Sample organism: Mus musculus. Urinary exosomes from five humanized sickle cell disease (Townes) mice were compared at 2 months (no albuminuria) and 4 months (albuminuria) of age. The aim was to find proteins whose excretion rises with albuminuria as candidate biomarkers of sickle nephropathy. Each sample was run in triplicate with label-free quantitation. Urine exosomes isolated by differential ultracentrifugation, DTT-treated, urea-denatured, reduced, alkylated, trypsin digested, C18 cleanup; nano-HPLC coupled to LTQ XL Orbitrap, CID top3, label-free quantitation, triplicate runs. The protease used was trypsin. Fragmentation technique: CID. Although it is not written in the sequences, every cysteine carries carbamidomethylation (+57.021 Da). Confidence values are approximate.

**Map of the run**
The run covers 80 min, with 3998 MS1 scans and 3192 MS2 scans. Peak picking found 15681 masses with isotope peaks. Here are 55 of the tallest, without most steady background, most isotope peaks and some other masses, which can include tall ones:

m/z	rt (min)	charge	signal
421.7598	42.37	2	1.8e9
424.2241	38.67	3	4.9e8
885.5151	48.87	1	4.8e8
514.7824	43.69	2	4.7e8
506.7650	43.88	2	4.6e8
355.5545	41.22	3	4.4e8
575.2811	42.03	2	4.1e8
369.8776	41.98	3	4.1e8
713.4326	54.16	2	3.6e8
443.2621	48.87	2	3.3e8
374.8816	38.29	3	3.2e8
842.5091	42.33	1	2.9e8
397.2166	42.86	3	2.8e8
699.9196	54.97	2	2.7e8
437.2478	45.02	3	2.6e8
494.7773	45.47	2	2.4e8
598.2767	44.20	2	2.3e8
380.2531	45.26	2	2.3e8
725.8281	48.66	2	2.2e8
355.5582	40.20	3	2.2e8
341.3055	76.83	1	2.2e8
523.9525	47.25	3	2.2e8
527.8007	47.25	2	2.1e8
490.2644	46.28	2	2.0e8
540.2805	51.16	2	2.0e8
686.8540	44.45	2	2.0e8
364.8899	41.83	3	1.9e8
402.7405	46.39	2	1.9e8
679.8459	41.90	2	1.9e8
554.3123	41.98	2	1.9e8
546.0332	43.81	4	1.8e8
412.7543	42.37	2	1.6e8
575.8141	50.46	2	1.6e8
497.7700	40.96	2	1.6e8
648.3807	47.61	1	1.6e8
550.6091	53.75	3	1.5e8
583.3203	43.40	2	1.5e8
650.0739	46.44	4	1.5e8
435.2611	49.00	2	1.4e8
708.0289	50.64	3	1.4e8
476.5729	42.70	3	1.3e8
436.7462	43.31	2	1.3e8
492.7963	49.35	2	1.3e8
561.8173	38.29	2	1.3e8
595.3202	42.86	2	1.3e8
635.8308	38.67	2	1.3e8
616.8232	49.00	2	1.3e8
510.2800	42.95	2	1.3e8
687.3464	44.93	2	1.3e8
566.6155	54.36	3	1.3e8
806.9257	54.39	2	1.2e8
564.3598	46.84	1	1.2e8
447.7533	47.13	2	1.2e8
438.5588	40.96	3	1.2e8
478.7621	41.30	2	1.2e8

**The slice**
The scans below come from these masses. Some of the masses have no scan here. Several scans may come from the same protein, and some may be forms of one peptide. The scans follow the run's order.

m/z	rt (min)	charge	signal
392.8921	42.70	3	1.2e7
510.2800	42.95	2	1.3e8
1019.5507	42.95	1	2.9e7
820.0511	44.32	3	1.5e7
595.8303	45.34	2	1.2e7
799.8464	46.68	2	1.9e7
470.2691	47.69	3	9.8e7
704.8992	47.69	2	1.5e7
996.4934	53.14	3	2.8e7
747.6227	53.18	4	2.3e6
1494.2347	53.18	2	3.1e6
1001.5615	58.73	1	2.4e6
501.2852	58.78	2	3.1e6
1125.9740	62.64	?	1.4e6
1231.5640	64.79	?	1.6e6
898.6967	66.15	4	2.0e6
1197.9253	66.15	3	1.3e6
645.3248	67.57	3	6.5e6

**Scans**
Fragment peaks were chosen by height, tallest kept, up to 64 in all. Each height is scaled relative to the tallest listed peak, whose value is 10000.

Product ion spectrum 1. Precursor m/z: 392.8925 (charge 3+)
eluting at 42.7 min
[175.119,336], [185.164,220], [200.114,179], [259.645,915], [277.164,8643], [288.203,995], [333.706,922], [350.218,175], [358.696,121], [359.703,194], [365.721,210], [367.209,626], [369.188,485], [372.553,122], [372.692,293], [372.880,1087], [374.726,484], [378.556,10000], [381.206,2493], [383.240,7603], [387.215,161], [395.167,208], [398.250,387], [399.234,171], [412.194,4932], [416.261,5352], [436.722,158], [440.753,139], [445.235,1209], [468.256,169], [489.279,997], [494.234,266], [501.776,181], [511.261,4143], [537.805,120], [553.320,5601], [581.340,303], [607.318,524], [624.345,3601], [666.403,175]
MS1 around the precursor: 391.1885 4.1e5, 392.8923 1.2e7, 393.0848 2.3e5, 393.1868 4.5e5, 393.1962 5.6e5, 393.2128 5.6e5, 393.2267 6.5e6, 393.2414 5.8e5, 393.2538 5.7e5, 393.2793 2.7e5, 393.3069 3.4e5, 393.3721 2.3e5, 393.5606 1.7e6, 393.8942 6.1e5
Sequence: (carb)-RPDVLHQLR
Est. probability: 0.80
Interpreted peaks: 175.119 [y1], 200.114 [b1], 277.164 [y4++], 288.203 [y2], 333.706 [y5++], 350.218 [internal-VLH], 372.692 [b6-NH3++], 374.726 [y6-NH3++], 381.206 [b6++], 383.240 [y6++], 387.215 [parent-NH3+++], 395.167 [b3-NH3], 398.250 [y3-H2O], 399.234 [y3-NH3], 412.194 [b3], 416.261 [y3], 436.722 [b7-NH3++], 440.753 [y7++], 445.235 [b7++], 489.279 [y8++], 494.234 [b4-NH3], 501.776 [b8++], 511.261 [b4], 553.320 [y4], 607.318 [b5-NH3], 624.345 [b5], 666.403 [y5]

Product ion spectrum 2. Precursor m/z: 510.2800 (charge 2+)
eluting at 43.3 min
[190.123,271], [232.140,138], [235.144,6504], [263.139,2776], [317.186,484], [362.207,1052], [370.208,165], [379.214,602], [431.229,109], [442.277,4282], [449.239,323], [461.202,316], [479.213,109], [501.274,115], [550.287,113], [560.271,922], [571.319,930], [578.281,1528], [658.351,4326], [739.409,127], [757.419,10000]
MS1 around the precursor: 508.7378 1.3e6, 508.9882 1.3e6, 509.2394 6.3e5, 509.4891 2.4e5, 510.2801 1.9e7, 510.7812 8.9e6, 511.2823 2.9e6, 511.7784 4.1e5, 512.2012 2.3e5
Sequence: YVVSEPLGR
Est. probability: 0.99
Interpreted peaks: 232.140 [y2], 235.144 [a2], 263.139 [b2], 362.207 [b3], 370.208 [y7-H2O++], 379.214 [y7++], 431.229 [b4-H2O], 442.277 [y4], 449.239 [b4], 501.274 [parent-H2O++], 550.287 [a5], 560.271 [b5-H2O], 571.319 [y5], 578.281 [b5], 658.351 [y6], 739.409 [y7-H2O], 757.419 [y7]

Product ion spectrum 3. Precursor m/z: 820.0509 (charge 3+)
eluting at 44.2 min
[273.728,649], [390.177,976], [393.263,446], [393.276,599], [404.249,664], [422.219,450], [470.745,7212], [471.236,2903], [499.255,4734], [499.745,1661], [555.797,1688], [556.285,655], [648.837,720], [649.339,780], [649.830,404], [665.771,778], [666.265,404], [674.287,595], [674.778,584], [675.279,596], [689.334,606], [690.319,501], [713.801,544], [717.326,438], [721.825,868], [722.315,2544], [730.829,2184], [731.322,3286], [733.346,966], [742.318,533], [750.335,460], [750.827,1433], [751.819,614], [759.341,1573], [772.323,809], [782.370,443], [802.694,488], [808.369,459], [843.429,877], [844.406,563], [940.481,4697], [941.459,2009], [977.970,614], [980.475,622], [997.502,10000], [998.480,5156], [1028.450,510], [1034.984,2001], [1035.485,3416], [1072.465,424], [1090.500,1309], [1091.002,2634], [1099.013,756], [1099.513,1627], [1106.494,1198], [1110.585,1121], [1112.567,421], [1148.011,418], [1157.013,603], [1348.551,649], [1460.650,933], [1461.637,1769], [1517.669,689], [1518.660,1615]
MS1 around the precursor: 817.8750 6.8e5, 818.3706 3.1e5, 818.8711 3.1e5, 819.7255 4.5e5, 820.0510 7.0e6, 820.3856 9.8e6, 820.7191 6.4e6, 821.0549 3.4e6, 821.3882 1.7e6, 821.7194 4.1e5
Sequence: NFQNGKDQN(deam)DWIGPPNNNGVTK
Est. probability: 0.40
Other candidates: NFQN(deam)GKDQNDWIGPPNNNGVTK, probability 0.35; NFQNGKDQ(deam)NDWIGPPNNNGVTK, probability 0.15
Too few site-determining ions to place the modification firmly.
Interpreted peaks, assuming the first: 390.177 [b3], 404.249 [y4], 422.219 [y8++], 470.745 [y9++], 499.255 [y10++], 555.797 [y11++], 648.837 [y12++], 649.339 [y12++ isotope], 665.771 [b11-H2O++], 666.265 [b11-NH3++], 674.778 [b11++], 675.279 [b11++ isotope], 689.334 [b6], 722.315 [b12-H2O++], 731.322 [b12++], 750.827 [b13-H2O++], 843.429 [y8], 940.481 [y9], 977.970 [y18++], 980.475 [y10-NH3], 997.502 [y10], 1034.984 [y19++], 1035.485 [y19++ isotope], 1090.500 [y20-NH3++], 1091.002 [y20-NH3++ isotope], 1099.013 [y20++], 1099.513 [y20++ isotope], 1110.585 [y11], 1148.011 [b21-NH3++], 1348.551 [b11], 1461.637 [b12], 1518.660 [b13]

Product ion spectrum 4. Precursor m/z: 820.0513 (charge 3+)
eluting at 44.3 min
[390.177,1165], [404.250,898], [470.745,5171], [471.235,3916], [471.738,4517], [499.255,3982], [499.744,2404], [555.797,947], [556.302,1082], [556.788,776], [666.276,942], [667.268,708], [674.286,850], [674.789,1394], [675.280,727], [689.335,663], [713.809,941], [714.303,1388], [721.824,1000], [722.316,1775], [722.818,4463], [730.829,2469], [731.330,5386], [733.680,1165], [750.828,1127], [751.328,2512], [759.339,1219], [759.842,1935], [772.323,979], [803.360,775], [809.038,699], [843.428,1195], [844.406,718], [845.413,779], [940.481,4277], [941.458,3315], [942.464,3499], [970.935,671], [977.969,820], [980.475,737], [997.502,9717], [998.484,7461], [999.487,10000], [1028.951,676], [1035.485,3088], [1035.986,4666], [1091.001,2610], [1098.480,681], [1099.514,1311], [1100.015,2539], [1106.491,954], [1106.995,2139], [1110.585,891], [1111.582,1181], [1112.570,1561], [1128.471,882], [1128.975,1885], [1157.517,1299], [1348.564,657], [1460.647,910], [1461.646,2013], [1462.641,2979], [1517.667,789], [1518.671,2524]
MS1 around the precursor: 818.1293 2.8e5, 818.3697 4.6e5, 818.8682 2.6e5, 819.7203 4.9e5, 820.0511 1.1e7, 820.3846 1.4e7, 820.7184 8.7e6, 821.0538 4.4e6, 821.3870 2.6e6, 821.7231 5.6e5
Sequence: NFQNGKDQN(deam)DWIGPPNNNGVTK
Est. probability: 0.30
Other candidates: NFQNGKDQNDWIGPPNNN(deam)GVTK, probability 0.25; NFQNGKDQ(deam)NDWIGPPNNNGVTK, probability 0.10; NFQN(deam)GKDQNDWIGPPNNNGVTK, probability 0.10
Too few site-determining ions to place the modification firmly.
Interpreted peaks, assuming the first: 390.177 [b3], 404.250 [y4], 470.745 [y9++], 499.255 [y10++], 555.797 [y11++], 556.302 [y11++ isotope], 666.276 [b11-NH3++], 674.789 [b11++], 689.335 [b6], 722.316 [b12-H2O++], 722.818 [b12-NH3++], 731.330 [b12++], 750.828 [b13-H2O++], 751.328 [b13-NH3++], 759.842 [b13++], 843.428 [y8], 940.481 [y9], 970.935 [b17++], 977.969 [y18++], 980.475 [y10-NH3], 997.502 [y10], 1110.585 [y11], 1111.582 [y11 isotope], 1348.564 [b11], 1461.646 [b12], 1462.641 [b12 isotope], 1518.671 [b13]

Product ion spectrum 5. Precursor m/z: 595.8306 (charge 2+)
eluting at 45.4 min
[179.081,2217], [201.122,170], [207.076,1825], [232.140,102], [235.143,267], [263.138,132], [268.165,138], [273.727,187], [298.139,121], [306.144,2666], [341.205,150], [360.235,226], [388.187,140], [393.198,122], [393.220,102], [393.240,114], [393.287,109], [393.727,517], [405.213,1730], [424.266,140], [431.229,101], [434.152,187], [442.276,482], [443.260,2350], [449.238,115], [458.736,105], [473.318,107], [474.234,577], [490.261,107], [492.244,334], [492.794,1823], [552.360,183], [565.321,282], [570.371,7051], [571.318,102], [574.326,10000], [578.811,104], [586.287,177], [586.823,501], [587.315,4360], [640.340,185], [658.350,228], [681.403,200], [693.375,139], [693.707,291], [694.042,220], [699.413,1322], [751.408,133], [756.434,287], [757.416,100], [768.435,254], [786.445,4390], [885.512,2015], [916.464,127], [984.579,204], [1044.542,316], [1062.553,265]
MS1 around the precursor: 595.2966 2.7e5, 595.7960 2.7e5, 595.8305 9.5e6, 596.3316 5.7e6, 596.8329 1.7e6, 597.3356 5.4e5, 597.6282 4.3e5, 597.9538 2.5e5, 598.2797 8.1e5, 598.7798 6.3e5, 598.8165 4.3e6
Sequence: (carb)-YVVSEPLGRK
Est. probability: 0.90
Interpreted peaks: 179.081 [a1], 207.076 [b1], 268.165 [internal-PLG], 306.144 [b2], 341.205 [y6-H2O++], 360.235 [y3], 393.727 [y7++], 405.213 [b3], 424.266 [internal-PLGR], 443.260 [y8++], 473.318 [y4], 474.234 [b4-H2O], 492.244 [b4], 492.794 [y9++], 570.371 [y5], 586.823 [parent-H2O++], 587.315 [parent-NH3++], 681.403 [y6-H2O], 699.413 [y6], 768.435 [y7-H2O], 786.445 [y7], 885.512 [y8], 984.579 [y9], 1044.542 [b9]

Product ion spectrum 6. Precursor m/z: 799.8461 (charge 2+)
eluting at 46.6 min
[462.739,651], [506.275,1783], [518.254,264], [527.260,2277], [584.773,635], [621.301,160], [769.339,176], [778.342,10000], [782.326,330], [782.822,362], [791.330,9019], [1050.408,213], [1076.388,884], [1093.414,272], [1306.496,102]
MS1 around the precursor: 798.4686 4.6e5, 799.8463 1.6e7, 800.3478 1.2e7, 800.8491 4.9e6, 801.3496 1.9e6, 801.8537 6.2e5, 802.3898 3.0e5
Sequence: (carb)-SGNEDEFRDMVTR
Est. probability: 0.35
Interpreted peaks: 462.739 [y7++], 506.275 [y4], 518.254 [y8-H2O++], 527.260 [y8++], 584.773 [y9++], 621.301 [y5], 791.330 [parent-NH3++], 1076.388 [b9-NH3], 1093.414 [b9], 1306.496 [b11-NH3]

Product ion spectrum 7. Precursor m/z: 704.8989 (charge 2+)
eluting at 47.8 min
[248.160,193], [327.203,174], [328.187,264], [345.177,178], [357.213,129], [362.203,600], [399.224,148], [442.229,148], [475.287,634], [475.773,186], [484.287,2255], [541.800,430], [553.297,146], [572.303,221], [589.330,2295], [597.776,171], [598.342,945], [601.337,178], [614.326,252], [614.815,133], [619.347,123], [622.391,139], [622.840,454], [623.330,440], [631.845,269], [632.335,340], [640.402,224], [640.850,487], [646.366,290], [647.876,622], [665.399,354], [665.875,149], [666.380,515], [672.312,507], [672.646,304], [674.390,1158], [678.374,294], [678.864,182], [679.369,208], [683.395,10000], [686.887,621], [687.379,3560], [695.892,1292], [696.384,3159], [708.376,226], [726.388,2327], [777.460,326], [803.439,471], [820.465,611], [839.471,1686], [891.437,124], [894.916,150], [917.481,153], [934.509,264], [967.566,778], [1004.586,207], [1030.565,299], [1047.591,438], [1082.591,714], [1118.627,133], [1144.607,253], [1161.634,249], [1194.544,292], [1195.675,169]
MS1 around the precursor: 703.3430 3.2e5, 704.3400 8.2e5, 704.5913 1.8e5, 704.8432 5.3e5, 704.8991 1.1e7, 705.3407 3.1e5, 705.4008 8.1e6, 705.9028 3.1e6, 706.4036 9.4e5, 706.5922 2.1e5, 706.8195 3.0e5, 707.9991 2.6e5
Sequence: (carb)-AVLDKLHNLNTK
Est. probability: 0.90
Interpreted peaks: 248.160 [y2], 327.203 [b3], 328.187 [internal-VLD], 345.177 [y3-NH3], 357.213 [internal-LDK], 362.203 [y3], 442.229 [b4], 475.287 [y4], 475.773 [y8-NH3++], 484.287 [y8++], 541.800 [y9++], 553.297 [b5-NH3], 572.303 [y5-NH3], 589.330 [y5], 598.342 [y10++], 622.840 [b11-H2O++], 623.330 [b11-NH3++], 631.845 [b11++], 647.876 [y11++], 665.399 [b6-H2O], 666.380 [b6-NH3], 695.892 [parent-H2O++], 696.384 [parent-NH3++], 708.376 [y6-H2O], 726.388 [y6], 803.439 [b7-NH3], 820.465 [b7], 839.471 [y7], 917.481 [b8-NH3], 934.509 [b8], 967.566 [y8], 1030.565 [b9-NH3], 1047.591 [b9], 1082.591 [y9], 1144.607 [b10-NH3], 1161.634 [b10], 1195.675 [y10]

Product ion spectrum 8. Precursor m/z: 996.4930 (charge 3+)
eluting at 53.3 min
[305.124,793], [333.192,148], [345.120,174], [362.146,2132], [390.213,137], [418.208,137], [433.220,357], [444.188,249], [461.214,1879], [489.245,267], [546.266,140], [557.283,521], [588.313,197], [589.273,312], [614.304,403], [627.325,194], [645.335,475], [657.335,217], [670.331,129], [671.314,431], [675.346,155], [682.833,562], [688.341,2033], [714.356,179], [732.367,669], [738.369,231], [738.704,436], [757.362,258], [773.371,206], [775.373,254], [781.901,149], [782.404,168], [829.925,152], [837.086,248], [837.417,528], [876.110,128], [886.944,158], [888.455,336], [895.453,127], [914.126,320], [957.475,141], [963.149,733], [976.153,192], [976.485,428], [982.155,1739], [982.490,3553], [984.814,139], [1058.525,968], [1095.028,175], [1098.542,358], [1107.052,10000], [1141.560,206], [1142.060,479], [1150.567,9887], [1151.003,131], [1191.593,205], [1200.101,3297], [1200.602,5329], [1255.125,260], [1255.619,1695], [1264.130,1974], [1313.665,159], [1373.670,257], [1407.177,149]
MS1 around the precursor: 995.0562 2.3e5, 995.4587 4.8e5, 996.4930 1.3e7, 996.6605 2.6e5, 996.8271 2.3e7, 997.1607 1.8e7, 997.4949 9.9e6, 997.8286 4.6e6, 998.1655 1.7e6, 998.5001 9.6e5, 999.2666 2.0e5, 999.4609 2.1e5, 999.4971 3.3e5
Sequence: (carb)-GFGGVQVSPPNENVVVHNPSRPWWER
Est. probability: 0.85
Interpreted peaks: 305.124 [b3], 362.146 [b4], 433.220 [a5], 461.214 [b5], 557.283 [y8++], 589.273 [b6], 614.304 [y9++], 670.331 [b7-H2O], 671.314 [b7-NH3], 682.833 [y10++], 688.341 [b7], 732.367 [y11++], 757.362 [b8-H2O], 773.371 [y5], 775.373 [b8], 781.901 [y12++], 782.404 [y12++ isotope], 888.455 [y14++], 914.126 [y24+++], 963.149 [y25+++], 1058.525 [y17++], 1098.542 [y18-NH3++], 1107.052 [y18++], 1141.560 [y19-H2O++], 1142.060 [y19-NH3++], 1150.567 [y19++], 1191.593 [y20-NH3++], 1200.101 [y20++], 1200.602 [y20++ isotope], 1255.125 [y21-H2O++], 1255.619 [y21-NH3++], 1264.130 [y21++], 1313.665 [y22++], 1407.177 [b25++]

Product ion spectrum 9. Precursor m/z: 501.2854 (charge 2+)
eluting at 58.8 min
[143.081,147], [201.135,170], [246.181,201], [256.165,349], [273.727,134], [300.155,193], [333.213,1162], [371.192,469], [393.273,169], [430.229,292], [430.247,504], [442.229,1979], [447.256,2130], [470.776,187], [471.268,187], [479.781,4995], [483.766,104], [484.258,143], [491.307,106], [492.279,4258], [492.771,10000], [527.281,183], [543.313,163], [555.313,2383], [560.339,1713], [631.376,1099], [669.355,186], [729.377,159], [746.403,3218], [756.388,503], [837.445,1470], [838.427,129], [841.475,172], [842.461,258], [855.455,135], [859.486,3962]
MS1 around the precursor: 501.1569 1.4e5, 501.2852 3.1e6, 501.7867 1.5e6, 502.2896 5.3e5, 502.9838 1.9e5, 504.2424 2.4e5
Sequence: (carb)-VLDALNSVK
Est. probability: 0.90
Interpreted peaks: 143.081 [b1], 246.181 [y2], 256.165 [b2], 300.155 [internal-LDA], 333.213 [y3], 371.192 [b3], 430.229 [y4-NH3], 430.247 [y8++], 442.229 [b4], 447.256 [y4], 492.279 [parent-H2O++], 492.771 [parent-NH3++], 543.313 [y5-NH3], 555.313 [b5], 560.339 [y5], 631.376 [y6], 669.355 [b6], 729.377 [y7-NH3], 746.403 [y7], 756.388 [b7], 837.445 [b8-H2O], 838.427 [b8-NH3], 841.475 [y8-H2O], 842.461 [y8-NH3], 855.455 [b8], 859.486 [y8]

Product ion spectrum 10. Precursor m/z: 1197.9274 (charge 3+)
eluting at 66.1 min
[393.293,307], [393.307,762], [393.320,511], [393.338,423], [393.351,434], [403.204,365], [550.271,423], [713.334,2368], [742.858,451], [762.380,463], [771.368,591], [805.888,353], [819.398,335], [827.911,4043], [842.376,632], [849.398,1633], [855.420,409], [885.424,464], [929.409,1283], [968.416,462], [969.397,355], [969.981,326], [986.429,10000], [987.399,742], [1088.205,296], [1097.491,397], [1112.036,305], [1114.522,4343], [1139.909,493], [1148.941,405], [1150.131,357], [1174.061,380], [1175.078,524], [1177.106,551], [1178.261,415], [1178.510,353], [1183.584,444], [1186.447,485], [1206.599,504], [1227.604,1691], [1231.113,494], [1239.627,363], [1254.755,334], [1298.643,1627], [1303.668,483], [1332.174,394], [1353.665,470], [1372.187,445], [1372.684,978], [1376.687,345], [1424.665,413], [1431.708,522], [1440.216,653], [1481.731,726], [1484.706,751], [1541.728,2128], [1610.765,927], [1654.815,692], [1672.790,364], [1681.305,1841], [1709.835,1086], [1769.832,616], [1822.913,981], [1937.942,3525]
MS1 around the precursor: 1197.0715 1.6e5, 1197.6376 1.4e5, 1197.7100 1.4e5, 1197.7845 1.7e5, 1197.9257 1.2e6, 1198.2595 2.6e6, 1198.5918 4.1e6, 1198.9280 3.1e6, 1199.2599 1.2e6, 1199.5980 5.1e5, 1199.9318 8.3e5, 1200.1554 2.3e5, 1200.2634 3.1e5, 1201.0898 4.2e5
Sequence: WFSQGSRPFIFQEVIDLGGEAIKGSEYFGNGR
Est. probability: 0.99
Interpreted peaks: 403.204 [y4], 550.271 [y5], 713.334 [y6], 742.858 [y14++], 762.380 [internal-PFIFQE], 771.368 [y15++], 805.888 [b13++], 819.398 [y16-NH3++], 827.911 [y16++], 842.376 [y7], 849.398 [b7], 855.420 [b14++], 885.424 [y17++], 929.409 [y8], 968.416 [y9-H2O], 969.397 [y9-NH3], 986.429 [y9], 1097.491 [y10-NH3], 1114.522 [y10], 1206.599 [b10], 1227.604 [y11], 1231.113 [b22-NH3++], 1239.627 [b22++], 1298.643 [y12], 1303.668 [b23++], 1332.174 [b24++], 1353.665 [b11], 1372.187 [y25++], 1372.684 [y25++ isotope], 1431.708 [b26-NH3++], 1440.216 [b26++], 1481.731 [b12], 1484.706 [y14], 1541.728 [y15], 1610.765 [b13], 1654.815 [y16], 1709.835 [b14], 1769.832 [y17], 1822.913 [b15], 1937.942 [b16]

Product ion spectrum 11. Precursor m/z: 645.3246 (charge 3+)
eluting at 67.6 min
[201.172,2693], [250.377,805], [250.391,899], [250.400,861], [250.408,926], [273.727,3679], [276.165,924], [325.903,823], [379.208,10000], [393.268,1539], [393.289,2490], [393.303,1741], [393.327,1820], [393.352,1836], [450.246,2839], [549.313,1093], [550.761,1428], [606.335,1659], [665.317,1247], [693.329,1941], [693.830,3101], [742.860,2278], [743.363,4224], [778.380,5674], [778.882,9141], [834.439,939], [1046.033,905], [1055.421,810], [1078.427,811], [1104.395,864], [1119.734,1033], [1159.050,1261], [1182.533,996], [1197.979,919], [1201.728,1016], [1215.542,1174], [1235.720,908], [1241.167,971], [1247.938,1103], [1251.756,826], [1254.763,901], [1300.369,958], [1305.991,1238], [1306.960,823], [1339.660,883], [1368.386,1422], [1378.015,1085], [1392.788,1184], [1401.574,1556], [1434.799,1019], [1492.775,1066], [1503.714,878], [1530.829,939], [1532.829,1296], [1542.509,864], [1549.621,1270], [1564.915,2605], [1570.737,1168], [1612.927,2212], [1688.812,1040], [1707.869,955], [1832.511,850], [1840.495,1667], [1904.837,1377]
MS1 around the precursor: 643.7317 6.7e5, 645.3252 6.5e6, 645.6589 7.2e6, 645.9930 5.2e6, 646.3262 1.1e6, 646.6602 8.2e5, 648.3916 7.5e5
Sequence: (carb)-VADYMNHLIDIGVAGFR
Est. probability: 0.30
Interpreted peaks: 379.208 [y3], 450.246 [y4], 549.313 [y5], 550.761 [b9++], 606.335 [y6], 693.329 [b12++], 693.830 [b12++ isotope], 742.860 [b13++], 778.380 [b14++], 778.882 [b14++ isotope], 834.439 [y8], 1215.542 [b10]

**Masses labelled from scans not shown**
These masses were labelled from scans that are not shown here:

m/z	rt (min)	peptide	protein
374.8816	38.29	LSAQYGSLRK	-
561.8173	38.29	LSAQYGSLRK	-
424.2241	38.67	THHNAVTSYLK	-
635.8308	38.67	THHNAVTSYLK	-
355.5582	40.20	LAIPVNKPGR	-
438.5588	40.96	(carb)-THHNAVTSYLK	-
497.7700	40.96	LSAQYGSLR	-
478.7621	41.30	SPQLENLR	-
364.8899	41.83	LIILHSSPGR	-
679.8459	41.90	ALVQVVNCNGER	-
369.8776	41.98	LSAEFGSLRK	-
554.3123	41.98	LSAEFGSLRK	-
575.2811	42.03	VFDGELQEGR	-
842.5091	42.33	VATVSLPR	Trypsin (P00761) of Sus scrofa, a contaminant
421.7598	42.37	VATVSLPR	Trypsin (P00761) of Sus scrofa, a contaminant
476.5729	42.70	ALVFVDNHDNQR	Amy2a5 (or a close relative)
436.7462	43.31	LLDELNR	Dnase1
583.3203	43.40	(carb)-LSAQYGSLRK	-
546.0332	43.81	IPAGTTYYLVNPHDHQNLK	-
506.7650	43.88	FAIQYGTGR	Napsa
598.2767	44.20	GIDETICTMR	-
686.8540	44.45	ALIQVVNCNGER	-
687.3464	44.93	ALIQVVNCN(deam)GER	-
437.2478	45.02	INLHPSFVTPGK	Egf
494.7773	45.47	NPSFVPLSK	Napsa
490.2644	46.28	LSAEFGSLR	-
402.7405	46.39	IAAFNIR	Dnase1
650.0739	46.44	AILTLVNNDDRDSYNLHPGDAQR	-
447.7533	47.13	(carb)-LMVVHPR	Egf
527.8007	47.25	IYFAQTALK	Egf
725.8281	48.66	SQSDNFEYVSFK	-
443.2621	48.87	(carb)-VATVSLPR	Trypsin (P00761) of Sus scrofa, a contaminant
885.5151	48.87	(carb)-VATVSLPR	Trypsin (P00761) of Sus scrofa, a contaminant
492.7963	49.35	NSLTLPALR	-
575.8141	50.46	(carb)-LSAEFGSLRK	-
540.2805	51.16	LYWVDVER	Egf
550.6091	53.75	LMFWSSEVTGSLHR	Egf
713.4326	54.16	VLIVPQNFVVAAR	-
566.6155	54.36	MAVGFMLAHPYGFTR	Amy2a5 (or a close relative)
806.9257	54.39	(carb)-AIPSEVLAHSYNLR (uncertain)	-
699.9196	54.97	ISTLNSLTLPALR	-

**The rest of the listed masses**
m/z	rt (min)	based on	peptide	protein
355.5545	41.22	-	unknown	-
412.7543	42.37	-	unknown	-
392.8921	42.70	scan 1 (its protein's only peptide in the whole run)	(carb)-RPDVLHQLR (uncertain)	Cfd, if the peptide is right (rests on one peptide)
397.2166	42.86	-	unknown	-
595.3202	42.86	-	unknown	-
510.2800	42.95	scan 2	YVVSEPLGR	Dnase1
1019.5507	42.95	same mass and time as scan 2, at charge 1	YVVSEPLGR	Dnase1
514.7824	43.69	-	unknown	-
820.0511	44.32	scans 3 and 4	NFQNGKDQN(deam)DWIGPPNNNGVTK (site uncertain)	Amy2a5
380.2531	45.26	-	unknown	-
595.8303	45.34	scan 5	(carb)-YVVSEPLGRK	Dnase1
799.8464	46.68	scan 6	(carb)-SGNEDEFRDMVTR (only a guess)	Amy2a5, if the peptide is right
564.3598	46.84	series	likely a PEG-type polymer or detergent, in a series 44.026 Da apart in neutral mass	-
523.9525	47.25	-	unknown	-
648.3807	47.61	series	likely a PEG-type polymer or detergent, in a series 44.026 Da apart in neutral mass	-
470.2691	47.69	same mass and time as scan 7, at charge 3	(carb)-AVLDKLHNLNTK	Amy2a5
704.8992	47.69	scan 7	(carb)-AVLDKLHNLNTK	Amy2a5
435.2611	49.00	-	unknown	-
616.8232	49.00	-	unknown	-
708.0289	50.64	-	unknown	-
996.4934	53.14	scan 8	(carb)-GFGGVQVSPPNENVVVHNPSRPWWER	Amy2a5
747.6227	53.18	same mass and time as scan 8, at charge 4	(carb)-GFGGVQVSPPNENVVVHNPSRPWWER	Amy2a5
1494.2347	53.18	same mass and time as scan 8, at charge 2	(carb)-GFGGVQVSPPNENVVVHNPSRPWWER	Amy2a5
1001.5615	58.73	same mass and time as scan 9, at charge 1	(carb)-VLDALNSVK	Ca1
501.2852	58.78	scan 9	(carb)-VLDALNSVK	Ca1
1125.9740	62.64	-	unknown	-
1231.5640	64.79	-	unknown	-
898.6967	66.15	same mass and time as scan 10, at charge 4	WFSQGSRPFIFQEVIDLGGEAIKGSEYFGNGR	Amy2a5
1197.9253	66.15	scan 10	WFSQGSRPFIFQEVIDLGGEAIKGSEYFGNGR	Amy2a5
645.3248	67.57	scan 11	(carb)-VADYMNHLIDIGVAGFR (only a guess)	Amy2a5 (or a close relative), if the peptide is right
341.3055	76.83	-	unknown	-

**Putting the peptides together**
- Scans 2 and 5: 2 peptides of Deoxyribonuclease-1 (Dnase1, P49183). These scans cover residues 87-96 of its 284 residues.
- Scans 3, 7, 8 and 10: 4 peptides of Pancreatic alpha-amylase 2a5 (Amy2a5, P00688). These scans cover residues 51-76, 221-264 and 359-380 of its 508 residues. Scans 4, 6 and 11 may belong here too.